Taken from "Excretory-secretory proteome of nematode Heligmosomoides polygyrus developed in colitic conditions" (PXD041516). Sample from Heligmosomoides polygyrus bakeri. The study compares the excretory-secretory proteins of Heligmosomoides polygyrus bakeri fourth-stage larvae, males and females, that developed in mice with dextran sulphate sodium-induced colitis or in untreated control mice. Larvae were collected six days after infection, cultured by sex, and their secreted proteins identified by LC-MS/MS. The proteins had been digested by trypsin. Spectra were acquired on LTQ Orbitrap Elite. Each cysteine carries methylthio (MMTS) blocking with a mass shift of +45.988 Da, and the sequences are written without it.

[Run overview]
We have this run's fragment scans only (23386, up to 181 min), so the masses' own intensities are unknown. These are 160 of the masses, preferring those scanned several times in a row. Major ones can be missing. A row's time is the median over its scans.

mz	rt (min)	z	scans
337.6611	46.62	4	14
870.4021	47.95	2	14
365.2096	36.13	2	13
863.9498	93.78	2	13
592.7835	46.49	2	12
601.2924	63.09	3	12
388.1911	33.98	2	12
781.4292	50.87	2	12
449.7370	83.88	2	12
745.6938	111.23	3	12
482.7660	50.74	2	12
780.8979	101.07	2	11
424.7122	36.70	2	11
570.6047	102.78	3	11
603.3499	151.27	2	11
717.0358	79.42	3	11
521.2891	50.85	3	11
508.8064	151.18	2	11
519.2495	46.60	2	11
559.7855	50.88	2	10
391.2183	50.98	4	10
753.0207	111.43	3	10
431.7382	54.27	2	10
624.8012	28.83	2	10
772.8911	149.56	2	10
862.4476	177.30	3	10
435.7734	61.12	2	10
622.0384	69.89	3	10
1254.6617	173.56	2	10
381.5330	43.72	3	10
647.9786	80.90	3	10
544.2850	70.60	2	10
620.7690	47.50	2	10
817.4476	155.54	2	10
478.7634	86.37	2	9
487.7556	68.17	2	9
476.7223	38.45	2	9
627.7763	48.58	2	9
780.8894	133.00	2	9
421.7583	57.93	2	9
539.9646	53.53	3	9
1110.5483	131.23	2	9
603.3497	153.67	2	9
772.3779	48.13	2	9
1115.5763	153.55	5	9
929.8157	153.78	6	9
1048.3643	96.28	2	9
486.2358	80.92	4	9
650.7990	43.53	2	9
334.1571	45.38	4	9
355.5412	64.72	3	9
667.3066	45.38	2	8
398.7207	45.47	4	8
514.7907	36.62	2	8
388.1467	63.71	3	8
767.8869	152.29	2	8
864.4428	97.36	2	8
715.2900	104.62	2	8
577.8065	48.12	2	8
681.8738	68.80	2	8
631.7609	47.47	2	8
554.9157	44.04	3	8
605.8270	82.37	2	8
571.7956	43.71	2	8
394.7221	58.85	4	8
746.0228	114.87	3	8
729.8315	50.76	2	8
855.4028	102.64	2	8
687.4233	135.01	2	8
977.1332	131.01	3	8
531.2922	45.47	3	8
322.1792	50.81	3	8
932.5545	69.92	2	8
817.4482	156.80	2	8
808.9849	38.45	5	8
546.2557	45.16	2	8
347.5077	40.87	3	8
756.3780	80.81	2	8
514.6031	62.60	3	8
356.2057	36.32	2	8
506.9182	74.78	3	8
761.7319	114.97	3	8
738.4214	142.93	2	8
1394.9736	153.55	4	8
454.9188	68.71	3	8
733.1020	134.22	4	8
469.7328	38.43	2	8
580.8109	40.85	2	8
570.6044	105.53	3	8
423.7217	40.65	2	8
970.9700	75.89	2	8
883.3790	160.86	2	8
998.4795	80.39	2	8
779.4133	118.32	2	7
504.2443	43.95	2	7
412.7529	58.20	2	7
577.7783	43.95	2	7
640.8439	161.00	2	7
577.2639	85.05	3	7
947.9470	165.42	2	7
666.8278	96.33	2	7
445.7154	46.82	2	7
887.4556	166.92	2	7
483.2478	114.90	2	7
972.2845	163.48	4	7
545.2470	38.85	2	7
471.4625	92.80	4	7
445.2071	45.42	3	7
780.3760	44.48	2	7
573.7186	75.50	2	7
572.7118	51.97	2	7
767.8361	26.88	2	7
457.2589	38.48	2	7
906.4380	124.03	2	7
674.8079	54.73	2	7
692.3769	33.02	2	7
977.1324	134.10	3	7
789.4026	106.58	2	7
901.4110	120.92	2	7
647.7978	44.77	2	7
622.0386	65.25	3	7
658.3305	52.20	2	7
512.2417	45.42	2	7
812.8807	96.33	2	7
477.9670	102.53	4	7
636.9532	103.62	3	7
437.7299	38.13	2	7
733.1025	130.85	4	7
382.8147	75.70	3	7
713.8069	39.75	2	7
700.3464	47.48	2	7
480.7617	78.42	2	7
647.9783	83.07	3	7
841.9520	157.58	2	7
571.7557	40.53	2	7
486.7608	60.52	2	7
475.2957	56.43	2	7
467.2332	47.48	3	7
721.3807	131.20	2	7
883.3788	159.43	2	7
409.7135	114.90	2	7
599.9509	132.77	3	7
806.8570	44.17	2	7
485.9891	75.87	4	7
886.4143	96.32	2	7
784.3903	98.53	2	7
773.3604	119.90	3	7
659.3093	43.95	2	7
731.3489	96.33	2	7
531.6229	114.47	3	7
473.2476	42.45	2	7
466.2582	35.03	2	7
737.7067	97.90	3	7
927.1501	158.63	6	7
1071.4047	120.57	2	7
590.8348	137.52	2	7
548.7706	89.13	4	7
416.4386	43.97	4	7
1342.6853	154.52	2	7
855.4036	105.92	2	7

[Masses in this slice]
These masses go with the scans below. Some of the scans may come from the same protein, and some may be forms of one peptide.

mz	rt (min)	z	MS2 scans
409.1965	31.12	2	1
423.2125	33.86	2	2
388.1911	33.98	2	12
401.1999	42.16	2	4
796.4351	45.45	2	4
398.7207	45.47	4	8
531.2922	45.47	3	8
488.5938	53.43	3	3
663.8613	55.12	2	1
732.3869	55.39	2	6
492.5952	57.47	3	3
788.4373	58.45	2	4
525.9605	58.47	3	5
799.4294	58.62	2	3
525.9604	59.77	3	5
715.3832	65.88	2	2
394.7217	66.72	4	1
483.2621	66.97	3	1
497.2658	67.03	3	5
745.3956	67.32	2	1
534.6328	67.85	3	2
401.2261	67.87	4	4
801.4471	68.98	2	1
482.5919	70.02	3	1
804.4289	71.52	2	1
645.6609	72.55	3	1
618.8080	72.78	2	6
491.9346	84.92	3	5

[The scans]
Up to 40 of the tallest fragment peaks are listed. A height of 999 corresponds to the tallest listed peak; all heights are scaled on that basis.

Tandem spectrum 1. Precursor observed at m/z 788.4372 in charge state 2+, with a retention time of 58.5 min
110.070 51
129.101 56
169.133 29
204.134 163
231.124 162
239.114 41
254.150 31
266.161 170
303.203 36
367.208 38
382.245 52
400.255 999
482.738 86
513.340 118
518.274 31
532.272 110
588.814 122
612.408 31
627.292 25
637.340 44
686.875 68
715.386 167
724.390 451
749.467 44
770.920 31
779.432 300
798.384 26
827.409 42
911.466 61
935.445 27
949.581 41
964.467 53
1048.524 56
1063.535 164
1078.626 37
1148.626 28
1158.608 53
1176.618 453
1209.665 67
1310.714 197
Peak identities: 204.134 -> y2, 303.203 -> y3, 400.255 -> y4, 513.340 -> y5, 612.408 -> y6, 749.467 -> y7, 949.581 -> y9, 1078.626 -> y10, 1209.665 -> y11, 1310.714 -> y12, 724.390 -> y13²⁺, 266.161 -> b2, 367.208 -> b3, 627.292 -> b5, 827.409 -> b7, 964.467 -> b8, 482.738 -> b8²⁺, 1063.535 -> b9, 532.272 -> b9²⁺, 1176.618 -> b10, 588.814 -> b10²⁺, 637.340 -> b11²⁺, 686.875 -> b12²⁺, 715.386 -> b13²⁺, 129.101 -> y1-H2O, 382.245 -> y4-H2O, 1158.608 -> b10-H2O, 1148.626 -> a10, 779.432 -> p-H2O²⁺, 239.114 -> int. HT, 254.150 -> int. PVG, 110.070 -> Imm-H
Proposed peptide: KHTMESLHVIPVGK (99%)
Source protein: GLOBIN domain-containing protein (HPBE_LOCUS3712, A0A183FC19)

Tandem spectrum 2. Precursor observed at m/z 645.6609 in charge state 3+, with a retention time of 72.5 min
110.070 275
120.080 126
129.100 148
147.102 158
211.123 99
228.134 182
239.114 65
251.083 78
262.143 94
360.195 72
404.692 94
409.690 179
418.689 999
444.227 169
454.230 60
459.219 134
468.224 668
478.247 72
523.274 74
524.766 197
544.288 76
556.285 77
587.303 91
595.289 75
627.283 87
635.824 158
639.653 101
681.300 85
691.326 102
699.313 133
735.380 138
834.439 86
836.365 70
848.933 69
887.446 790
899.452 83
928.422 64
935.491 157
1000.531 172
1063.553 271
Peak identities: 262.143 -> y2, 691.326 -> y6, 887.446 -> y8, 444.227 -> y8²⁺, 1000.531 -> y9, 848.933 -> y15²⁺, 899.452 -> y16²⁺, 239.114 -> b2, 699.313 -> b6, 836.365 -> b7, 418.689 -> b7²⁺, 468.224 -> b8²⁺, 524.766 -> b9²⁺, 681.300 -> b6-H2O, 459.219 -> b8-H2O²⁺, 639.653 -> p-H2O³⁺, 110.070 -> Imm-H
Proposed peptide: HTMESLHVIPVGK(fo)TDDK (60%) or HTMESLHVIPVGKT(fo)DDK (15%) or HTMESLHVIPVGKTDDK(fo) (10%)
Source protein: GLOBIN domain-containing protein (HPBE_LOCUS3712, A0A183FC19)

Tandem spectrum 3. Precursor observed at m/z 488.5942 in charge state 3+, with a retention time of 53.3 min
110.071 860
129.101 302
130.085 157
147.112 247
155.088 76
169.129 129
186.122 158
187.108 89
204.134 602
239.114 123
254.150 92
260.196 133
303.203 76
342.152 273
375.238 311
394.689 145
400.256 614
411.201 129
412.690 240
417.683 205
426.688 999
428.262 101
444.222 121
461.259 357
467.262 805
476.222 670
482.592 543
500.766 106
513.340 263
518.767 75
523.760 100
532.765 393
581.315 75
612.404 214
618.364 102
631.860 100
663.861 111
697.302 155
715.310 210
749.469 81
Relative to scan 1, the neutral mass is about 112.10 Da lighter. The peaks in common include that scan's y2, y3, y4, y5, y6 and y7. Shifted by that mass, divided by the ion's charge: scan 1's b7 to 715.310 (b6 here), b8²⁺ to 426.688 (b7²⁺ here), b9²⁺ to 476.222 (b8²⁺ here), b10²⁺ to 532.765 (b9²⁺ here).
Peak identities: 147.112 -> y1, 204.134 -> y2, 303.203 -> y3, 400.256 -> y4, 513.340 -> y5, 612.404 -> y6, 749.469 -> y7, 375.238 -> y7²⁺, 663.861 -> y12²⁺, 239.114 -> b2, 715.310 -> b6, 426.688 -> b7²⁺, 476.222 -> b8²⁺, 532.765 -> b9²⁺, 129.101 -> y1-H2O, 130.085 -> y1-NH3, 186.122 -> y2-H2O, 187.108 -> y2-NH3, 631.860 -> y12-CH4SO²⁺, 697.302 -> b6-H2O, 417.683 -> b7-H2O²⁺, 523.760 -> b9-H2O²⁺, 467.262 -> p-CH4SO³⁺, 482.592 -> p-H2O³⁺, 254.150 -> int. PVG, 110.071 -> Imm-H
Proposed peptide: HTM(ox)ESLHVIPVGK (99%)
Source protein: GLOBIN domain-containing protein (HPBE_LOCUS3712, A0A183FC19)

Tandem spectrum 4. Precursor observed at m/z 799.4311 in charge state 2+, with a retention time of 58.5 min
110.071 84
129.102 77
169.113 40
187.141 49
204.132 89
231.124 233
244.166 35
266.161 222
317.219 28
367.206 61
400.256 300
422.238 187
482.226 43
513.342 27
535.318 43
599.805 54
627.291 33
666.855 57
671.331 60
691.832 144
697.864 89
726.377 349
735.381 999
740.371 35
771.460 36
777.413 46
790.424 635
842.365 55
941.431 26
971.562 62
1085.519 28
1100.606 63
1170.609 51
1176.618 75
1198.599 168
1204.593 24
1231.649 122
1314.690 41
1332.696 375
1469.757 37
Peak identities: no assignments
Proposed peptide: none found

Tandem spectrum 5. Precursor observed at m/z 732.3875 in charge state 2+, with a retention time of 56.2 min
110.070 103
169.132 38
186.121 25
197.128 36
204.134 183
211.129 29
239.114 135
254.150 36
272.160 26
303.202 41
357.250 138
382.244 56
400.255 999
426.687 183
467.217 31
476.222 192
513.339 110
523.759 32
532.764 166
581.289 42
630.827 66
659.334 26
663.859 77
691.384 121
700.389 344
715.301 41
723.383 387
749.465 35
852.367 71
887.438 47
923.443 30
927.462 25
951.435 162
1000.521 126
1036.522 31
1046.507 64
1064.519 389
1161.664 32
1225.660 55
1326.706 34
Same neutral mass as scan 3, at another charge, but 3 min later. The peaks in common include scan 3's b8²⁺, b9²⁺, y2, y3, y4, y5, y7 and y12²⁺.
Peak identities: 204.134 -> y2, 303.202 -> y3, 400.255 -> y4, 513.339 -> y5, 749.465 -> y7, 1225.660 -> y11, 1326.706 -> y12, 663.859 -> y12²⁺, 239.114 -> b2, 715.301 -> b6, 852.367 -> b7, 426.687 -> b7²⁺, 951.435 -> b8, 476.222 -> b8²⁺, 1064.519 -> b9, 532.764 -> b9²⁺, 581.289 -> b10²⁺, 630.827 -> b11²⁺, 659.334 -> b12²⁺, 382.244 -> y4-H2O, 1161.664 -> y11-CH4SO, 887.438 -> b8-CH4SO, 467.217 -> b8-H2O²⁺, 1000.521 -> b9-CH4SO, 1046.507 -> b9-H2O, 523.759 -> b9-H2O²⁺, 923.443 -> a8, 1036.522 -> a9, 700.389 -> p-CH4SO²⁺, 723.383 -> p-H2O²⁺, 169.132 -> int. PV-CO, 197.128 -> int. PV, 254.150 -> int. PVG, 110.070 -> Imm-H
Proposed peptide: HTM(ox)ESLHVIPVGK (99%)
Source protein: GLOBIN domain-containing protein (HPBE_LOCUS3712, A0A183FC19)

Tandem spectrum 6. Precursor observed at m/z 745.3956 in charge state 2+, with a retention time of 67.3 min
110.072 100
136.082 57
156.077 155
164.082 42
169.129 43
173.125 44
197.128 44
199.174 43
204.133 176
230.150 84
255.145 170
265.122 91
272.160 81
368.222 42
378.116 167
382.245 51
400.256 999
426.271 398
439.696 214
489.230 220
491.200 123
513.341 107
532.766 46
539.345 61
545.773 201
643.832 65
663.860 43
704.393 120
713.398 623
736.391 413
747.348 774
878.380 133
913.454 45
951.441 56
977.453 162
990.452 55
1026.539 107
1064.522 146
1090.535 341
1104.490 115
Peak identities: 204.133 -> y2, 400.256 -> y4, 513.341 -> y5, 663.860 -> y12²⁺, 164.082 -> b1, 878.380 -> b7, 439.696 -> b7²⁺, 977.453 -> b8, 489.230 -> b8²⁺, 1090.535 -> b9, 545.773 -> b9²⁺, 643.832 -> b11²⁺, 382.245 -> y4-H2O, 913.454 -> b8-CH4SO, 1026.539 -> b9-CH4SO, 713.398 -> p-CH4SO²⁺, 736.391 -> p-H2O²⁺, 197.128 -> int. PV, 110.072 -> Imm-H
Proposed peptide: (+26)-HTM(ox)ESLHVIPVGK (30%)
Source protein: GLOBIN domain-containing protein (HPBE_LOCUS3712, A0A183FC19), if the peptide is right

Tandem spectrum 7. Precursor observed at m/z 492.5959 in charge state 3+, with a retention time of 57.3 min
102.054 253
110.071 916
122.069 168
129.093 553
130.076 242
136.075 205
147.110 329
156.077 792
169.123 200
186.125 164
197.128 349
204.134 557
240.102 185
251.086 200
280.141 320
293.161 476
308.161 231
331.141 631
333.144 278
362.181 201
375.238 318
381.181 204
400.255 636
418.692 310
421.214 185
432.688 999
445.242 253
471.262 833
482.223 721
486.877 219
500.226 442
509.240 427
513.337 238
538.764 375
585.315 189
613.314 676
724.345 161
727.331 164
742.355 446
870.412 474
Peak identities: 204.134 -> y2, 400.255 -> y4, 513.337 -> y5, 375.238 -> y7²⁺, 432.688 -> b7²⁺, 482.223 -> b8²⁺, 538.764 -> b9²⁺, 186.125 -> y2-H2O, 102.054 -> Imm-E, 110.071 -> Imm-H
Proposed peptide: (fo)-HTMESLHVIPVGK (20%) or HT(fo)MESLHVIPVGK (15%)
Source protein: GLOBIN domain-containing protein (HPBE_LOCUS3712, A0A183FC19), if the peptide is right

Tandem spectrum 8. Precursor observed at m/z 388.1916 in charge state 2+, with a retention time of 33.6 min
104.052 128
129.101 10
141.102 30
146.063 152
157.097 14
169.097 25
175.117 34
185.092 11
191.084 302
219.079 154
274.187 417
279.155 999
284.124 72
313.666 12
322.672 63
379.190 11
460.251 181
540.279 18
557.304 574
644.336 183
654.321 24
Peak identities: 175.117 -> y1, 274.187 -> y2, 460.251 -> y4, 557.304 -> y5, 279.155 -> y5²⁺, 644.336 -> y6, 322.672 -> y6²⁺, 219.079 -> b2, 540.279 -> y5-NH3, 313.666 -> y6-H2O²⁺, 191.084 -> a2, 379.190 -> p-H2O²⁺, 141.102 -> int. PA-CO, 157.097 -> int. SP-CO, 169.097 -> int. PA, 185.092 -> int. SP, 284.124 -> int. PAD, 104.052 -> Imm-M
Proposed peptide: MSPADVR (98%)
Source protein: GLOBIN domain-containing protein (HPBE_LOCUS3712, A0A183FC19)

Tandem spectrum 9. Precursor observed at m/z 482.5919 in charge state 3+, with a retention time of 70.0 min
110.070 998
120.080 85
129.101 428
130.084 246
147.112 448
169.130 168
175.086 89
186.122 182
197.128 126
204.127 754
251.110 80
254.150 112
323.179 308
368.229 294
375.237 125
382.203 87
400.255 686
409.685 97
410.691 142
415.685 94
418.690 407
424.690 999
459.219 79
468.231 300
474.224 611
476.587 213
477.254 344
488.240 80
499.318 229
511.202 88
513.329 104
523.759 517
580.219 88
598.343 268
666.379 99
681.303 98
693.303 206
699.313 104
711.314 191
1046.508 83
Peak identities: no assignments
Proposed peptide: unassigned

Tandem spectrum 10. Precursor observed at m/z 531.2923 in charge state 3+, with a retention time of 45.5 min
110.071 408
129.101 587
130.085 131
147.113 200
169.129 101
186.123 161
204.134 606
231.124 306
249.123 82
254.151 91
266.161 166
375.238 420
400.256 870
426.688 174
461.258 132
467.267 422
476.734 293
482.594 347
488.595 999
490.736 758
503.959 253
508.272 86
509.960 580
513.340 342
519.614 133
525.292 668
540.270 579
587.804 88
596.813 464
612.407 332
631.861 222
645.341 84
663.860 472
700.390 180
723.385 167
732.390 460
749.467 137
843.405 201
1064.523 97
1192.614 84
Compared with scan 1, this peptide measures about 16.00 Da heavier. The peaks in common include scan 1's b2, y2, y4, y5, y6 and y7. Shifted by that mass, divided by the ion's charge: scan 1's b7 to 843.405, b8²⁺ to 490.736, b9²⁺ to 540.270, b10 to 1192.614, b10²⁺ to 596.813.
Peak identities: 147.113 -> y1, 204.134 -> y2, 400.256 -> y4, 513.340 -> y5, 612.407 -> y6, 749.467 -> y7, 375.238 -> y7²⁺, 663.860 -> y12²⁺, 732.390 -> y13²⁺, 488.595 -> y13³⁺, 266.161 -> b2, 843.405 -> b7, 490.736 -> b8²⁺, 540.270 -> b9²⁺, 1192.614 -> b10, 596.813 -> b10²⁺, 645.341 -> b11²⁺, 723.385 -> b13²⁺, 129.101 -> y1-H2O, 130.085 -> y1-NH3, 186.123 -> y2-H2O, 631.861 -> y12-CH4SO²⁺, 700.390 -> y13-CH4SO²⁺, 587.804 -> b10-H2O²⁺, 509.960 -> p-CH4SO³⁺, 525.292 -> p-H2O³⁺, 254.151 -> int. PVG, 110.071 -> Imm-H
Proposed peptide: KHTM(ox)ESLHVIPVGK (99%)
Source protein: GLOBIN domain-containing protein (HPBE_LOCUS3712, A0A183FC19)

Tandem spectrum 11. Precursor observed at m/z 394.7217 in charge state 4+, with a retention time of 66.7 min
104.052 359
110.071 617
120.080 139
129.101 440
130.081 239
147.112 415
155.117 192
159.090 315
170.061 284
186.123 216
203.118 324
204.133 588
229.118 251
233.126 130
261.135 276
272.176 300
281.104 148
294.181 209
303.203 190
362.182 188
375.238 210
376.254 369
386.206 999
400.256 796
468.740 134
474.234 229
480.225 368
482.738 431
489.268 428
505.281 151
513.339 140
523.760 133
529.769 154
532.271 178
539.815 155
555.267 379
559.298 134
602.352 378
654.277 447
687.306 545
The same neutral mass as scan 1, in a different charge state, but 8 min later. The peaks in common include scan 1's b8²⁺, b9²⁺, y2, y3, y4 and y5.
Peak identities: 147.112 -> y1, 204.133 -> y2, 303.203 -> y3, 400.256 -> y4, 513.339 -> y5, 375.238 -> y7²⁺, 539.815 -> y10²⁺, 482.738 -> b8²⁺, 532.271 -> b9²⁺, 129.101 -> y1-H2O, 186.123 -> y2-H2O, 523.760 -> b9-NH3²⁺, 104.052 -> Imm-M, 110.071 -> Imm-H
Proposed peptide: KHTMESLHVIPVGK (99%)
Source protein: GLOBIN domain-containing protein (HPBE_LOCUS3712, A0A183FC19)

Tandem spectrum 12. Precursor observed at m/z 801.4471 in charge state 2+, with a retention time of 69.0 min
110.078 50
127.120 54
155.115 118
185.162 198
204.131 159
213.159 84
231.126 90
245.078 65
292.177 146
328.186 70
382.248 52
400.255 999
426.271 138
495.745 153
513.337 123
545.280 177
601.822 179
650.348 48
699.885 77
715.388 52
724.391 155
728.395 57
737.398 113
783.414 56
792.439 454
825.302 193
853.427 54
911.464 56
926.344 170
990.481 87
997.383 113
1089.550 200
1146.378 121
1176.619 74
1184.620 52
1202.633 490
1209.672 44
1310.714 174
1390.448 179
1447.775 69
Against scan 1, the neutral mass is about 26.02 Da heavier. Shared peaks include scan 1's y4, y5, y11, y12 and y13²⁺. Moved by the same mass, divided by the ion's charge: that scan's b2 to 292.177, b7 to 853.427, b8 to 990.481, b8²⁺ to 495.745, b9 to 1089.550.
Peak identities: 400.255 -> y4, 513.337 -> y5, 1209.672 -> y11, 1310.714 -> y12, 1447.775 -> y13, 724.391 -> y13²⁺, 155.115 -> b1, 292.177 -> b2, 853.427 -> b7, 990.481 -> b8, 495.745 -> b8²⁺, 1089.550 -> b9, 545.280 -> b9²⁺, 1202.633 -> b10, 601.822 -> b10²⁺, 650.348 -> b11²⁺, 699.885 -> b12²⁺, 728.395 -> b13²⁺, 382.248 -> y4-H2O, 715.388 -> y13-H2O²⁺, 1184.620 -> b10-H2O, 792.439 -> p-H2O²⁺, 213.159 -> int. VI
Proposed peptide: (+26)-KHTMESLHVIPVGK (90%)
Source protein: GLOBIN domain-containing protein (HPBE_LOCUS3712, A0A183FC19)

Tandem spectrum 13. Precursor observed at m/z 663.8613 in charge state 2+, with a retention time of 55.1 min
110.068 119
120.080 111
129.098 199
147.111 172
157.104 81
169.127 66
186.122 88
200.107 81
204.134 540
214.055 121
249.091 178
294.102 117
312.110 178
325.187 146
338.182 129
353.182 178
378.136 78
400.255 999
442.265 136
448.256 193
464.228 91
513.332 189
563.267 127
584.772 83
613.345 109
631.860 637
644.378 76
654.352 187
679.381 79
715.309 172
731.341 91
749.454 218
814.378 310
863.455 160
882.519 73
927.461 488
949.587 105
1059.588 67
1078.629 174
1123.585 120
Compared with scan 5, the neutral mass is about 137.05 Da lighter. The peaks in common include that scan's y2, y4, y5 and y7. Moved by the same mass, divided by the ion's charge: scan 5's b7 to 715.309 (b6 here), b8 to 814.378 (b7 here), b9 to 927.461 (b8 here), b9²⁺ to 464.228 (b8²⁺ here).
Peak identities: 147.111 -> y1, 204.134 -> y2, 400.255 -> y4, 513.332 -> y5, 749.454 -> y7, 949.587 -> y9, 1078.629 -> y10, 613.345 -> y11²⁺, 249.091 -> b2, 378.136 -> b3, 715.309 -> b6, 814.378 -> b7, 927.461 -> b8, 464.228 -> b8²⁺, 1123.585 -> b10, 186.122 -> y2-H2O, 1059.588 -> b10-CH4SO, 631.860 -> p-CH4SO²⁺, 338.182 -> int. SLH
Proposed peptide: TM(ox)ESLHVIPVGK (90%)
Source protein: GLOBIN domain-containing protein (HPBE_LOCUS3712, A0A183FC19)

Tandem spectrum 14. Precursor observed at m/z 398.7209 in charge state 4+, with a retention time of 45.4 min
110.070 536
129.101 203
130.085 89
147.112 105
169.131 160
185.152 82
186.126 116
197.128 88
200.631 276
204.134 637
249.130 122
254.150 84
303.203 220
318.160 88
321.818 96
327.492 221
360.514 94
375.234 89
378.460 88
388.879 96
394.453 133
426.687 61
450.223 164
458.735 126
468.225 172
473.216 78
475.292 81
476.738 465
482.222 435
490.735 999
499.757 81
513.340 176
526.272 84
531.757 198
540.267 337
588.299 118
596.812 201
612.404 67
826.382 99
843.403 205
The same neutral mass as scan 10, at another charge and at about the same time. The peaks in common include that scan's b8²⁺, b9²⁺, b10²⁺, y1, y2, y5, y6 and y7²⁺.
Peak identities: 147.112 -> y1, 204.134 -> y2, 303.203 -> y3, 200.631 -> y4²⁺, 513.340 -> y5, 612.404 -> y6, 375.234 -> y7²⁺, 475.292 -> y9²⁺, 843.403 -> b7, 490.735 -> b8²⁺, 327.492 -> b8³⁺, 540.267 -> b9²⁺, 360.514 -> b9³⁺, 596.812 -> b10²⁺, 129.101 -> y1-H2O, 130.085 -> y1-NH3, 826.382 -> b7-NH3, 482.222 -> b8-NH3²⁺, 531.757 -> b9-NH3²⁺, 588.299 -> b10-NH3²⁺, 197.128 -> int. PV, 254.150 -> int. PVG, 110.070 -> Imm-H
Proposed peptide: KHTM(ox)ESLHVIPVGK (99%)
Source protein: GLOBIN domain-containing protein (HPBE_LOCUS3712, A0A183FC19)

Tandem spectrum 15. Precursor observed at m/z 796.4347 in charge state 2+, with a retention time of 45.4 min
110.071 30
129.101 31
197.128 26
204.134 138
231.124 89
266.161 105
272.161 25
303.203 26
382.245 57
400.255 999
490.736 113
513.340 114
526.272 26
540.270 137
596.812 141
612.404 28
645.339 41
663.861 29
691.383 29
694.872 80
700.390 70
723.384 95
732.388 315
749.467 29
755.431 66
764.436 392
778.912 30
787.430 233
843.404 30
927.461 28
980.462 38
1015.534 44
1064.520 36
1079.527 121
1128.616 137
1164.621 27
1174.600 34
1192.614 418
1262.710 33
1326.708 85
The same neutral mass as scan 10, at another charge and at about the same time. The peaks in common include scan 10's b13²⁺, y2, y4, y5, y6, y7, y12²⁺ and y13²⁺.
Peak identities: 204.134 -> y2, 303.203 -> y3, 400.255 -> y4, 513.340 -> y5, 612.404 -> y6, 749.467 -> y7, 1326.708 -> y12, 663.861 -> y12²⁺, 732.388 -> y13²⁺, 266.161 -> b2, 843.404 -> b7, 980.462 -> b8, 490.736 -> b8²⁺, 1079.527 -> b9, 540.270 -> b9²⁺, 1192.614 -> b10, 596.812 -> b10²⁺, 645.339 -> b11²⁺, 694.872 -> b12²⁺, 723.384 -> b13²⁺, 129.101 -> y1-H2O, 382.245 -> y4-H2O, 1262.710 -> y12-CH4SO, 700.390 -> y13-CH4SO²⁺, 1015.534 -> b9-CH4SO, 1128.616 -> b10-CH4SO, 1174.600 -> b10-H2O, 1164.621 -> a10, 764.436 -> p-CH4SO²⁺, 787.430 -> p-H2O²⁺, 197.128 -> int. PV, 110.071 -> Imm-H
Proposed peptide: KHTM(ox)ESLHVIPVGK (99%)
Source protein: GLOBIN domain-containing protein (HPBE_LOCUS3712, A0A183FC19)

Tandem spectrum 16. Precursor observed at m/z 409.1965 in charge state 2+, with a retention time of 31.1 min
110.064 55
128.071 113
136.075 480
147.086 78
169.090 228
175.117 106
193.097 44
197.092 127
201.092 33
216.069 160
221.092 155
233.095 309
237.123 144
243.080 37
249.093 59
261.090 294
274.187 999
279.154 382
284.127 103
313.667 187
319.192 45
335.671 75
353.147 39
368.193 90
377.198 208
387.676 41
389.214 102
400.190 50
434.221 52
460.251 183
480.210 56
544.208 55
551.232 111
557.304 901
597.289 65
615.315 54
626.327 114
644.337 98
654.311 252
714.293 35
Relative to scan 8, the neutral mass is about 42.01 Da heavier. Shared peaks include that scan's y1, y2, y4, y5, y5²⁺ and y6. Shifted by that mass: that scan's b2 to 261.090.
Peak identities: 175.117 -> y1, 274.187 -> y2, 389.214 -> y3, 460.251 -> y4, 557.304 -> y5, 279.154 -> y5²⁺, 644.337 -> y6, 261.090 -> b2, 544.208 -> b5, 626.327 -> y6-H2O, 313.667 -> y6-H2O²⁺, 243.080 -> b2-H2O, 233.095 -> a2, 400.190 -> p-H2O²⁺
Proposed peptide: (ac)-MSPADVR (99%)
Source protein: GLOBIN domain-containing protein (HPBE_LOCUS3712, A0A183FC19)

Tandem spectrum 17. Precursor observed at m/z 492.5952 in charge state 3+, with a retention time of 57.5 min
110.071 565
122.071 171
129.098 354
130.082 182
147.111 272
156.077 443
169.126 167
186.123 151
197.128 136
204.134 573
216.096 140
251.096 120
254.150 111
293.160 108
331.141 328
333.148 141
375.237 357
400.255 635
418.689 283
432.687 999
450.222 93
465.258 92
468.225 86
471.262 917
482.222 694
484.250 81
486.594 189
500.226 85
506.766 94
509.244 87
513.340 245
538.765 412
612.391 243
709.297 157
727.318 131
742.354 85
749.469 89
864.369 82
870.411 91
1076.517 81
Peak identities: 147.111 -> y1, 204.134 -> y2, 400.255 -> y4, 513.340 -> y5, 749.469 -> y7, 375.237 -> y7²⁺, 864.369 -> b7, 432.687 -> b7²⁺, 482.222 -> b8²⁺, 1076.517 -> b9, 538.765 -> b9²⁺, 186.123 -> y2-H2O, 709.297 -> b6-H2O, 486.594 -> p-H2O³⁺, 197.128 -> int. PV, 254.150 -> int. PVG, 110.071 -> Imm-H
Proposed peptide: HT(fo)MESLHVIPVGK (40%) or (fo)-HTMESLHVIPVGK (20%) or HTMES(fo)LHVIPVGK (10%)
Source protein: GLOBIN domain-containing protein (HPBE_LOCUS3712, A0A183FC19), if the peptide is right

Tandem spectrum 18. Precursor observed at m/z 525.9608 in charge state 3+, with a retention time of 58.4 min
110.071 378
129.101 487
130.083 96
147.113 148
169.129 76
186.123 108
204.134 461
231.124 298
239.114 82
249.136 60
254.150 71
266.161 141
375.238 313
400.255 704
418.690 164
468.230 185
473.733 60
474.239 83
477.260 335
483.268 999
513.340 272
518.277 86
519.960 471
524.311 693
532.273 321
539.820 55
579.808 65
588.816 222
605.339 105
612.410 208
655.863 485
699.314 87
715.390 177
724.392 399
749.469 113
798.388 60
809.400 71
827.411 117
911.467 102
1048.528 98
Same neutral mass as scan 1, at another charge and at about the same time. Shared peaks include that scan's b10²⁺, b13²⁺, y2, y4, y5, y6, y7 and y13²⁺.
Peak identities: 147.113 -> y1, 204.134 -> y2, 400.255 -> y4, 513.340 -> y5, 612.410 -> y6, 749.469 -> y7, 375.238 -> y7²⁺, 539.820 -> y10²⁺, 605.339 -> y11²⁺, 655.863 -> y12²⁺, 724.392 -> y13²⁺, 266.161 -> b2, 827.411 -> b7, 532.273 -> b9²⁺, 588.816 -> b10²⁺, 715.390 -> b13²⁺, 129.101 -> y1-H2O, 186.123 -> y2-H2O, 249.136 -> b2-NH3, 809.400 -> b7-H2O, 473.733 -> b8-H2O²⁺, 579.808 -> b10-H2O²⁺, 519.960 -> p-H2O³⁺, 239.114 -> int. HT, 254.150 -> int. PVG, 110.071 -> Imm-H
Proposed peptide: KHTMESLHVIPVGK (99%)
Source protein: GLOBIN domain-containing protein (HPBE_LOCUS3712, A0A183FC19)

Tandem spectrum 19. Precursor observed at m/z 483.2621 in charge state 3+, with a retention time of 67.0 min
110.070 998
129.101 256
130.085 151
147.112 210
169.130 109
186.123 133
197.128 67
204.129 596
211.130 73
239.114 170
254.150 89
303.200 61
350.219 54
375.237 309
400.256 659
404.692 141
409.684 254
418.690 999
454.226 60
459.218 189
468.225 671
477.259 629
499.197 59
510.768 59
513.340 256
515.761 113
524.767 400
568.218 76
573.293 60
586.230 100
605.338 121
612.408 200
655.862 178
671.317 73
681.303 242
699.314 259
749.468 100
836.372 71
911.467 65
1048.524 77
Relative to scan 5, the neutral mass is about 16.00 Da lighter. Recurring here: scan 5's b2, y3, y4, y5 and y7. Shifted by that mass, divided by the ion's charge: scan 5's b6 to 699.314, b7 to 836.372, b7²⁺ to 418.690, b8²⁺ to 468.225, b9 to 1048.524.
Peak identities: 147.112 -> y1, 303.200 -> y3, 400.256 -> y4, 513.340 -> y5, 612.408 -> y6, 749.468 -> y7, 375.237 -> y7²⁺, 605.338 -> y11²⁺, 655.862 -> y12²⁺, 239.114 -> b2, 499.197 -> b4, 586.230 -> b5, 699.314 -> b6, 836.372 -> b7, 418.690 -> b7²⁺, 468.225 -> b8²⁺, 1048.524 -> b9, 524.767 -> b9²⁺, 573.293 -> b10²⁺, 129.101 -> y1-H2O, 130.085 -> y1-NH3, 186.123 -> y2-H2O, 568.218 -> b5-H2O, 681.303 -> b6-H2O, 409.684 -> b7-H2O²⁺, 459.218 -> b8-H2O²⁺, 515.761 -> b9-H2O²⁺, 671.317 -> a6, 477.259 -> p-H2O³⁺, 197.128 -> int. PV, 254.150 -> int. PVG, 350.219 -> int. LHV, 110.070 -> Imm-H
Proposed peptide: HTMESLHVIPVGK (99%)
Source protein: GLOBIN domain-containing protein (HPBE_LOCUS3712, A0A183FC19)

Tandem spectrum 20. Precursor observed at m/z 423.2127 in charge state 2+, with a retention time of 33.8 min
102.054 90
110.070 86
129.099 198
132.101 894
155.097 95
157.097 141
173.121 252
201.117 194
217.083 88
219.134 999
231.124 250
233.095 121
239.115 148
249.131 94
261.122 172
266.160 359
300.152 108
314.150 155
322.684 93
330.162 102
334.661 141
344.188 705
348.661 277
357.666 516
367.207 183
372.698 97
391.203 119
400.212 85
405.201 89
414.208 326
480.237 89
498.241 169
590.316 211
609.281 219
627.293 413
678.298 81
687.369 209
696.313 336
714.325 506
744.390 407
Against scan 1, the neutral mass is about 730.45 Da lighter. The peaks in common include scan 1's b2, b3 and b5. Shifted by that mass: scan 1's y9 to 219.134 (y2 here).
Peak identities: 132.101 -> y1, 219.134 -> y2, 266.160 -> b2, 367.207 -> b3, 498.241 -> b4, 627.293 -> b5, 314.150 -> b5²⁺, 714.325 -> b6, 357.666 -> b6²⁺, 330.162 -> y3-H2O, 249.131 -> b2-NH3, 480.237 -> b4-H2O, 609.281 -> b5-H2O, 696.313 -> b6-H2O, 348.661 -> b6-H2O²⁺, 414.208 -> p-H2O²⁺, 217.083 -> int. ES, 233.095 -> int. TM, 239.115 -> int. HT, 102.054 -> Imm-E, 110.070 -> Imm-H
Proposed peptide: KHTMESL (95%)
Source protein: GLOBIN domain-containing protein (HPBE_LOCUS3712, A0A183FC19)

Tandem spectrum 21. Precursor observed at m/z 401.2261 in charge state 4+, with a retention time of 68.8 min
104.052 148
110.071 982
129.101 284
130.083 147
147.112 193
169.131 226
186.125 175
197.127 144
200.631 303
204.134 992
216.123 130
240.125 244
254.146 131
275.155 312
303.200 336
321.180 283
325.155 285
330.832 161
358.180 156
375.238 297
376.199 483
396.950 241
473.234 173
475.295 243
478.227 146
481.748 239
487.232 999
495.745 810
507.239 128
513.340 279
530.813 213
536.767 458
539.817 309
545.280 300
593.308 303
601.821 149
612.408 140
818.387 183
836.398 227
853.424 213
Same neutral mass as scan 12, in a different charge state and at about the same time. Shared peaks include scan 12's b7, b8²⁺, b9²⁺, b10²⁺ and y5.
Peak identities: 147.112 -> y1, 204.134 -> y2, 303.200 -> y3, 200.631 -> y4²⁺, 513.340 -> y5, 612.408 -> y6, 375.238 -> y7²⁺, 475.295 -> y9²⁺, 539.817 -> y10²⁺, 853.424 -> b7, 495.745 -> b8²⁺, 330.832 -> b8³⁺, 545.280 -> b9²⁺, 601.821 -> b10²⁺, 129.101 -> y1-H2O, 186.125 -> y2-H2O, 530.813 -> y10-H2O²⁺, 376.199 -> b3-NH3, 507.239 -> b4-NH3, 836.398 -> b7-NH3, 487.232 -> b8-NH3²⁺, 536.767 -> b9-NH3²⁺, 593.308 -> b10-NH3²⁺, 197.127 -> int. PV, 104.052 -> Imm-M, 110.071 -> Imm-H
Proposed peptide: (+26)-KHTMESLHVIPVGK (80%)
Source protein: GLOBIN domain-containing protein (HPBE_LOCUS3712, A0A183FC19), if the peptide is right

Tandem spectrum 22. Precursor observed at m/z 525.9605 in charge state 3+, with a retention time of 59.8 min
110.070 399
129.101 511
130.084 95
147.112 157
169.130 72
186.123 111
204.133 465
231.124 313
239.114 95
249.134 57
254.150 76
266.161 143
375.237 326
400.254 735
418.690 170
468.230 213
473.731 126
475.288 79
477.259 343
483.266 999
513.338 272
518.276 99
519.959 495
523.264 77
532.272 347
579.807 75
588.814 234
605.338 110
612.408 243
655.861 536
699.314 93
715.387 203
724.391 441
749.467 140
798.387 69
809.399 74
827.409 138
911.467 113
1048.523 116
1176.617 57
The same neutral mass as scan 1, in a different charge state. Shared peaks include scan 1's b10²⁺, b13²⁺, y2, y4, y5, y6, y7 and y13²⁺.
Peak identities: 147.112 -> y1, 204.133 -> y2, 400.254 -> y4, 513.338 -> y5, 612.408 -> y6, 749.467 -> y7, 375.237 -> y7²⁺, 605.338 -> y11²⁺, 655.861 -> y12²⁺, 724.391 -> y13²⁺, 483.266 -> y13³⁺, 266.161 -> b2, 827.409 -> b7, 532.272 -> b9²⁺, 1176.617 -> b10, 588.814 -> b10²⁺, 715.387 -> b13²⁺, 129.101 -> y1-H2O, 130.084 -> y1-NH3, 186.123 -> y2-H2O, 249.134 -> b2-NH3, 809.399 -> b7-H2O, 473.731 -> b8-H2O²⁺, 523.264 -> b9-H2O²⁺, 579.807 -> b10-H2O²⁺, 519.959 -> p-H2O³⁺, 239.114 -> int. HT, 254.150 -> int. PVG, 110.070 -> Imm-H
Proposed peptide: KHTMESLHVIPVGK (99%)
Source protein: GLOBIN domain-containing protein (HPBE_LOCUS3712, A0A183FC19)

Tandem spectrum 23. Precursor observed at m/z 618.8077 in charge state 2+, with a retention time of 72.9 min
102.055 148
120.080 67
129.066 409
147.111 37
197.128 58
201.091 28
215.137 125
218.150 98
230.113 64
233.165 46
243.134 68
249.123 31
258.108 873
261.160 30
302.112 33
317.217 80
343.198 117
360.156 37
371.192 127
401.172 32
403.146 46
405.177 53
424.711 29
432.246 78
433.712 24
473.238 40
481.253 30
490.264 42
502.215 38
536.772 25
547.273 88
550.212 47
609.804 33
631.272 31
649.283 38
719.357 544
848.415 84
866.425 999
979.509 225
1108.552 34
Peak identities: 147.111 -> y1, 218.150 -> y2, 317.217 -> y3, 432.246 -> y4, 547.273 -> y5, 719.357 -> y7, 866.425 -> y8, 433.712 -> y8²⁺, 979.509 -> y9, 1108.552 -> y10, 129.066 -> b2, 258.108 -> b3, 371.192 -> b4, 848.415 -> y8-H2O, 424.711 -> y8-H2O²⁺, 481.253 -> y9-H2O²⁺, 230.113 -> a3, 343.198 -> a4, 609.804 -> p-H2O²⁺, 215.137 -> int. EI-CO, 233.165 -> int. IF-CO, 243.134 -> int. EI, 249.123 -> int. FT, 261.160 -> int. IF, 403.146 -> int. TADD, 102.055 -> Imm-E, 120.080 -> Imm-F
Proposed peptide: GAEIFTADDVAK (99%)
Source protein: a variant or close relative of GLOBIN domain-containing protein (HPBE_LOCUS3712, A0A183FC19)

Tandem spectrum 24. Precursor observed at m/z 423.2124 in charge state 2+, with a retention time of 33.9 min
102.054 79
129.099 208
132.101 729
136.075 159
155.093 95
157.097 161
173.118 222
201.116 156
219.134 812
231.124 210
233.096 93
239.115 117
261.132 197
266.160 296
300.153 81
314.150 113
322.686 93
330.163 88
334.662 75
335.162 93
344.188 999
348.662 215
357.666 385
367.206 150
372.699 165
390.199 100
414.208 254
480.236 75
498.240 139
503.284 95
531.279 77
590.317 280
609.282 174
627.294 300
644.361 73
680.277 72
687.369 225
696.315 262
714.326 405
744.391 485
Same precursor as scan 20 and at about the same time. The peaks in common include that scan's b3, b4, b5, b5²⁺, b6, b6²⁺, y1 and y2.
Peak identities: 132.101 -> y1, 219.134 -> y2, 266.160 -> b2, 367.206 -> b3, 498.240 -> b4, 627.294 -> b5, 314.150 -> b5²⁺, 714.326 -> b6, 357.666 -> b6²⁺, 330.163 -> y3-H2O, 480.236 -> b4-H2O, 609.282 -> b5-H2O, 696.315 -> b6-H2O, 348.662 -> b6-H2O²⁺, 414.208 -> p-H2O²⁺, 233.096 -> int. TM, 239.115 -> int. HT, 102.054 -> Imm-E
Proposed peptide: KHTMESL (95%)
Source protein: GLOBIN domain-containing protein (HPBE_LOCUS3712, A0A183FC19)

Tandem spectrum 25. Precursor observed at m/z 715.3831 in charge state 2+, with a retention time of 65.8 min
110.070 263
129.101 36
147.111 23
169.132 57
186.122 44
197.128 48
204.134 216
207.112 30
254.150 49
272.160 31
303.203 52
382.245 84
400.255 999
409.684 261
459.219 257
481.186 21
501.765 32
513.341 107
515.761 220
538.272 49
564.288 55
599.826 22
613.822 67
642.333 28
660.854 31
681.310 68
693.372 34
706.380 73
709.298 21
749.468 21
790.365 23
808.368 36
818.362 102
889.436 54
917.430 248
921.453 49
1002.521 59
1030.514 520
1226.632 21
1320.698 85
Relative to scan 19, this peptide measures about 18.01 Da lighter. Shared peaks include that scan's y1, y3, y4, y5 and y7. Moved by the same mass, divided by the ion's charge: that scan's b4 to 481.186, b7 to 818.362, b7²⁺ to 409.684, b8²⁺ to 459.219, b9 to 1030.514.
Peak identities: 147.111 -> y1, 204.134 -> y2, 303.203 -> y3, 400.255 -> y4, 513.341 -> y5, 749.468 -> y7, 481.186 -> b4, 818.362 -> b7, 409.684 -> b7²⁺, 917.430 -> b8, 459.219 -> b8²⁺, 1030.514 -> b9, 515.761 -> b9²⁺, 564.288 -> b10²⁺, 1226.632 -> b11, 613.822 -> b11²⁺, 642.333 -> b12²⁺, 129.101 -> y1-H2O, 186.122 -> y2-H2O, 382.245 -> y4-H2O, 790.365 -> a7, 889.436 -> a8, 1002.521 -> a9, 706.380 -> p-H2O²⁺, 197.128 -> int. PV, 254.150 -> int. PVG, 110.070 -> Imm-H
Proposed peptide: HT(-h2o)MESLHVIPVGK (55%) or HTME(-h2o)SLHVIPVGK (15%) or HTMES(-h2o)LHVIPVGK (5%)
Source protein: GLOBIN domain-containing protein (HPBE_LOCUS3712, A0A183FC19), if the peptide is right

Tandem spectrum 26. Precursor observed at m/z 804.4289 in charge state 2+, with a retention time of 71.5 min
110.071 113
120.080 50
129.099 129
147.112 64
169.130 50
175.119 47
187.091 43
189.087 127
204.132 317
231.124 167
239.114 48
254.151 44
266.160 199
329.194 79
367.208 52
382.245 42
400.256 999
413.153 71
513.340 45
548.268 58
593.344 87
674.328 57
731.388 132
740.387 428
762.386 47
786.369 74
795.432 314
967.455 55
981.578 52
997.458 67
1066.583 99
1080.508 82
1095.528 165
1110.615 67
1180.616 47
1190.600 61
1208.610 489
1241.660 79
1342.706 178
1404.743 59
Peak identities: no assignments
Proposed peptide: not identified

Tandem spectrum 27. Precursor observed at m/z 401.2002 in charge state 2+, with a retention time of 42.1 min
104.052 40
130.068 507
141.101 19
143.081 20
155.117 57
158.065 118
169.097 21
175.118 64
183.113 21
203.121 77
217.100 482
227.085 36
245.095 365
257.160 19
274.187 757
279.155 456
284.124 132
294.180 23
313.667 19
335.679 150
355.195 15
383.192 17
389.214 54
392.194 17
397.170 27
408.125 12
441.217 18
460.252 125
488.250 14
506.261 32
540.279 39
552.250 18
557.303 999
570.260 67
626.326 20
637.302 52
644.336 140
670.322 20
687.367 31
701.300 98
Compared with scan 8, this peptide measures about 26.02 Da heavier. The peaks in common include that scan's y1, y2, y4, y5, y5²⁺ and y6. Shifted by that mass: that scan's b2 to 245.095.
Peak identities: 175.118 -> y1, 274.187 -> y2, 389.214 -> y3, 460.252 -> y4, 557.303 -> y5, 279.155 -> y5²⁺, 644.336 -> y6, 158.065 -> b1, 245.095 -> b2, 257.160 -> y2-NH3, 540.279 -> y5-NH3, 626.326 -> y6-H2O, 313.667 -> y6-H2O²⁺, 227.085 -> b2-H2O, 130.068 -> a1, 217.100 -> a2, 392.194 -> p-H2O²⁺, 141.101 -> int. PA-CO, 169.097 -> int. PA, 284.124 -> int. PAD, 383.192 -> int. PADV, 104.052 -> Imm-M
Proposed peptide: (+26)-MSPADVR (80%)
Source protein: GLOBIN domain-containing protein (HPBE_LOCUS3712, A0A183FC19), if the peptide is right

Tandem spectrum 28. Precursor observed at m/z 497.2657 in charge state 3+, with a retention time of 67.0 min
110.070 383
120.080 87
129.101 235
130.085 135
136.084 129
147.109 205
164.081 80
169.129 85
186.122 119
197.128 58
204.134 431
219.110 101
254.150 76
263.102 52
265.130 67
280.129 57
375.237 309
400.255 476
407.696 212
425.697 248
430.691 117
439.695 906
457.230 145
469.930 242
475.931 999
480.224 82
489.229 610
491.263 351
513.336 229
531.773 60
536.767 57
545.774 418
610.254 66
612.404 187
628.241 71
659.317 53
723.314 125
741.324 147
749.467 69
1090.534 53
Compared with scan 3, the neutral mass is about 26.01 Da heavier. Shared peaks include scan 3's y2, y4, y5, y6, y7 and y7²⁺. Moved by the same mass, divided by the ion's charge: that scan's b2 to 265.130, b6 to 741.324, b7²⁺ to 439.695, b8²⁺ to 489.229, b9²⁺ to 545.774.
Peak identities: 204.134 -> y2, 400.255 -> y4, 513.336 -> y5, 612.404 -> y6, 749.467 -> y7, 375.237 -> y7²⁺, 164.081 -> b1, 265.130 -> b2, 628.241 -> b5, 741.324 -> b6, 439.695 -> b7²⁺, 489.229 -> b8²⁺, 1090.534 -> b9, 545.774 -> b9²⁺, 129.101 -> y1-H2O, 130.085 -> y1-NH3, 186.122 -> y2-H2O, 723.314 -> b6-H2O, 430.691 -> b7-H2O²⁺, 480.224 -> b8-H2O²⁺, 536.767 -> b9-H2O²⁺, 136.084 -> a1, 475.931 -> p-CH4SO³⁺, 491.263 -> p-H2O³⁺, 197.128 -> int. PV, 254.150 -> int. PVG, 110.070 -> Imm-H
Proposed peptide: (+26)-HTM(ox)ESLHVIPVGK (75%)
Source protein: GLOBIN domain-containing protein (HPBE_LOCUS3712, A0A183FC19), if the peptide is right

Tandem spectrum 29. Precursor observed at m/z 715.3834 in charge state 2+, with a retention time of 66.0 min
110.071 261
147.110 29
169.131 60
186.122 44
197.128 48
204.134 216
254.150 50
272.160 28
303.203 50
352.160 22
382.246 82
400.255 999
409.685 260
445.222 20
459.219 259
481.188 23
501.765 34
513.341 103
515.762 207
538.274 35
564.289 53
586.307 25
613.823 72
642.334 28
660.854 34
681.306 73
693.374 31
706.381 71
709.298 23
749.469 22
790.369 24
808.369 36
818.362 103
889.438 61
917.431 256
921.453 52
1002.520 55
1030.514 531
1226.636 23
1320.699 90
Compared with scan 19, the neutral mass is about 18.01 Da lighter. The peaks in common include scan 19's y3, y4, y5 and y7. Moved by the same mass, divided by the ion's charge: scan 19's b4 to 481.188, b6 to 681.306, b7 to 818.362, b7²⁺ to 409.685, b8²⁺ to 459.219.
Peak identities: 204.134 -> y2, 303.203 -> y3, 400.255 -> y4, 513.341 -> y5, 749.469 -> y7, 481.188 -> b4, 681.306 -> b6, 818.362 -> b7, 409.685 -> b7²⁺, 917.431 -> b8, 459.219 -> b8²⁺, 1030.514 -> b9, 515.762 -> b9²⁺, 564.289 -> b10²⁺, 1226.636 -> b11, 613.823 -> b11²⁺, 642.334 -> b12²⁺, 186.122 -> y2-H2O, 382.246 -> y4-H2O, 790.369 -> a7, 889.438 -> a8, 1002.520 -> a9, 706.381 -> p-H2O²⁺, 197.128 -> int. PV, 254.150 -> int. PVG, 110.071 -> Imm-H
Proposed peptide: HT(-h2o)MESLHVIPVGK (55%) or HTME(-h2o)SLHVIPVGK (15%) or HTMES(-h2o)LHVIPVGK (5%)
Source protein: GLOBIN domain-containing protein (HPBE_LOCUS3712, A0A183FC19), if the peptide is right

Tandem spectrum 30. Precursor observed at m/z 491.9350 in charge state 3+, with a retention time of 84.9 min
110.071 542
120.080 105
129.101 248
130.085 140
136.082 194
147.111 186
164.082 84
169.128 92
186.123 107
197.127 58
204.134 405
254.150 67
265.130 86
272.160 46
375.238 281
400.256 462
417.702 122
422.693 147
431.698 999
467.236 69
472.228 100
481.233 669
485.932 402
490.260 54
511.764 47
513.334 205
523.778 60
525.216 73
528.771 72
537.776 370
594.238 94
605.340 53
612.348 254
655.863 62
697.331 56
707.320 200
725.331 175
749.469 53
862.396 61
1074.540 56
Relative to scan 19, this peptide measures about 26.02 Da heavier. Recurring here: that scan's y1, y4, y7, y7²⁺, y11²⁺ and y12²⁺. Moved by the same mass, divided by the ion's charge: that scan's b2 to 265.130, b4 to 525.216, b6 to 725.331, b7 to 862.396, b7²⁺ to 431.698.
Peak identities: 147.111 -> y1, 204.134 -> y2, 400.256 -> y4, 749.469 -> y7, 375.238 -> y7²⁺, 605.340 -> y11²⁺, 655.863 -> y12²⁺, 164.082 -> b1, 265.130 -> b2, 525.216 -> b4, 725.331 -> b6, 862.396 -> b7, 431.698 -> b7²⁺, 481.233 -> b8²⁺, 1074.540 -> b9, 537.776 -> b9²⁺, 129.101 -> y1-H2O, 130.085 -> y1-NH3, 186.123 -> y2-H2O, 594.238 -> b5-H2O, 707.320 -> b6-H2O, 422.693 -> b7-H2O²⁺, 472.228 -> b8-H2O²⁺, 528.771 -> b9-H2O²⁺, 697.331 -> a6, 485.932 -> p-H2O³⁺, 197.127 -> int. PV, 254.150 -> int. PVG, 110.071 -> Imm-H
Proposed peptide: (+26)-HTMESLHVIPVGK (75%)
Source protein: GLOBIN domain-containing protein (HPBE_LOCUS3712, A0A183FC19), if the peptide is right

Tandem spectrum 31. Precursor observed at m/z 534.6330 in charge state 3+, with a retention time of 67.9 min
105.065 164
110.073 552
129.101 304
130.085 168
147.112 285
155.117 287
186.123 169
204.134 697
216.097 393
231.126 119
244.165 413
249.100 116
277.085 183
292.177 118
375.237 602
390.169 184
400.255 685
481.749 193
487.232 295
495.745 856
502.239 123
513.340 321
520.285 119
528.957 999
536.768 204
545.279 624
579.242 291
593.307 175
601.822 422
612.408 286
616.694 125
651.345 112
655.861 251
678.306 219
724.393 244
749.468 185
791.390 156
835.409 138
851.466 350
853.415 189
The same neutral mass as scan 12, in a different charge state. Recurring here: scan 12's b1, b2, b8²⁺, b9²⁺, b10²⁺, y4, y5 and y13²⁺.
Peak identities: 147.112 -> y1, 204.134 -> y2, 400.255 -> y4, 513.340 -> y5, 612.408 -> y6, 749.468 -> y7, 375.237 -> y7²⁺, 655.861 -> y12²⁺, 724.393 -> y13²⁺, 155.117 -> b1, 292.177 -> b2, 495.745 -> b8²⁺, 545.279 -> b9²⁺, 601.822 -> b10²⁺, 129.101 -> y1-H2O, 130.085 -> y1-NH3, 186.123 -> y2-H2O, 835.409 -> b7-H2O, 487.232 -> b8-NH3²⁺, 536.768 -> b9-NH3²⁺, 593.307 -> b10-NH3²⁺, 528.957 -> p-NH3³⁺, 110.073 -> Imm-H
Proposed peptide: (+26)-KHTMESLHVIPVGK (85%)
Source protein: GLOBIN domain-containing protein (HPBE_LOCUS3712, A0A183FC19)

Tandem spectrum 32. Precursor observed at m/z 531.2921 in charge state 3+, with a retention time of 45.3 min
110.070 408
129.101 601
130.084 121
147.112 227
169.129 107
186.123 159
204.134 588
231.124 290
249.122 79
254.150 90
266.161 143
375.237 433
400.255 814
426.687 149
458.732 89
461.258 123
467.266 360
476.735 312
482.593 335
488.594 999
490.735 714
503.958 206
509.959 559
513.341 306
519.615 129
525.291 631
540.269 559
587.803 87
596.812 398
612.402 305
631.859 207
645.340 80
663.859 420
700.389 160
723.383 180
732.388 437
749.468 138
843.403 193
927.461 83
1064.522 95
Same neutral mass as scan 14, in a different charge state and at about the same time. Shared peaks include that scan's b8²⁺, b9²⁺, b10²⁺, y1, y2, y5, y6 and y7²⁺.
Peak identities: 147.112 -> y1, 204.134 -> y2, 400.255 -> y4, 513.341 -> y5, 612.402 -> y6, 749.468 -> y7, 375.237 -> y7²⁺, 663.859 -> y12²⁺, 732.388 -> y13²⁺, 488.594 -> y13³⁺, 266.161 -> b2, 843.403 -> b7, 490.735 -> b8²⁺, 540.269 -> b9²⁺, 596.812 -> b10²⁺, 645.340 -> b11²⁺, 723.383 -> b13²⁺, 129.101 -> y1-H2O, 130.084 -> y1-NH3, 186.123 -> y2-H2O, 631.859 -> y12-CH4SO²⁺, 700.389 -> y13-CH4SO²⁺, 587.803 -> b10-H2O²⁺, 509.959 -> p-CH4SO³⁺, 525.291 -> p-H2O³⁺, 254.150 -> int. PVG, 110.070 -> Imm-H
Proposed peptide: KHTM(ox)ESLHVIPVGK (99%)
Source protein: GLOBIN domain-containing protein (HPBE_LOCUS3712, A0A183FC19)

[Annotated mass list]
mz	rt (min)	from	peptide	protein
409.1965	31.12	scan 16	(ac)-MSPADVR	GLOBIN domain-containing protein (A0A183FC19)
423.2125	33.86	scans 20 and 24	KHTMESL	GLOBIN domain-containing protein (A0A183FC19)
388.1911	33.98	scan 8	MSPADVR	GLOBIN domain-containing protein (A0A183FC19)
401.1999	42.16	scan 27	(+26)-MSPADVR (uncertain)	GLOBIN domain-containing protein (A0A183FC19), if the peptide is right
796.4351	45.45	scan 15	KHTM(ox)ESLHVIPVGK	GLOBIN domain-containing protein (A0A183FC19)
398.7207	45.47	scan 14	KHTM(ox)ESLHVIPVGK	GLOBIN domain-containing protein (A0A183FC19)
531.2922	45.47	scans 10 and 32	KHTM(ox)ESLHVIPVGK	GLOBIN domain-containing protein (A0A183FC19)
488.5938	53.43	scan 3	HTM(ox)ESLHVIPVGK	GLOBIN domain-containing protein (A0A183FC19)
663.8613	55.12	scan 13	TM(ox)ESLHVIPVGK	GLOBIN domain-containing protein (A0A183FC19)
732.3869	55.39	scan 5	HTM(ox)ESLHVIPVGK	GLOBIN domain-containing protein (A0A183FC19)
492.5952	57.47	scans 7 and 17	HT(fo)MESLHVIPVGK (only a guess)	GLOBIN domain-containing protein (A0A183FC19), if the peptide is right
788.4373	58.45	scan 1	KHTMESLHVIPVGK	GLOBIN domain-containing protein (A0A183FC19)
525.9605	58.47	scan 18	KHTMESLHVIPVGK	GLOBIN domain-containing protein (A0A183FC19)
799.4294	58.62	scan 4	not assigned	-
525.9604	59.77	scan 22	KHTMESLHVIPVGK	GLOBIN domain-containing protein (A0A183FC19)
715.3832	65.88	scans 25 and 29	HT(-h2o)MESLHVIPVGK (uncertain)	GLOBIN domain-containing protein (A0A183FC19), if the peptide is right
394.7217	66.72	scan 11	KHTMESLHVIPVGK	GLOBIN domain-containing protein (A0A183FC19)
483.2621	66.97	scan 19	HTMESLHVIPVGK	GLOBIN domain-containing protein (A0A183FC19)
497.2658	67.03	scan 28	(+26)-HTM(ox)ESLHVIPVGK (uncertain)	GLOBIN domain-containing protein (A0A183FC19), if the peptide is right
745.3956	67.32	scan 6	(+26)-HTM(ox)ESLHVIPVGK (only a guess)	GLOBIN domain-containing protein (A0A183FC19), if the peptide is right
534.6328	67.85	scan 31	(+26)-KHTMESLHVIPVGK	GLOBIN domain-containing protein (A0A183FC19)
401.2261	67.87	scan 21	(+26)-KHTMESLHVIPVGK (uncertain)	GLOBIN domain-containing protein (A0A183FC19), if the peptide is right
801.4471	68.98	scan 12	(+26)-KHTMESLHVIPVGK	GLOBIN domain-containing protein (A0A183FC19)
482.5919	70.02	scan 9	not assigned	-
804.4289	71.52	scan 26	not assigned	-
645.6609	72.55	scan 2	HTMESLHVIPVGK(fo)TDDK (site uncertain)	GLOBIN domain-containing protein (A0A183FC19)
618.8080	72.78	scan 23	GAEIFTADDVAK	a variant or close relative of GLOBIN domain-containing protein (A0A183FC19)
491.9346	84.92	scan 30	(+26)-HTMESLHVIPVGK (uncertain)	GLOBIN domain-containing protein (A0A183FC19), if the peptide is right

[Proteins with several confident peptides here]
- Scans 1, 2, 3, 5, 8, 10, 11, 12, 13, 14, 15, 16, 18, 19, 20, 22, 23, 24, 31 and 32: 7 peptides of GLOBIN domain-containing protein (HPBE_LOCUS3712, A0A183FC19) or of its close relatives. Scans 6, 7, 17, 21, 25, 27, 28, 29 and 30 may belong here too.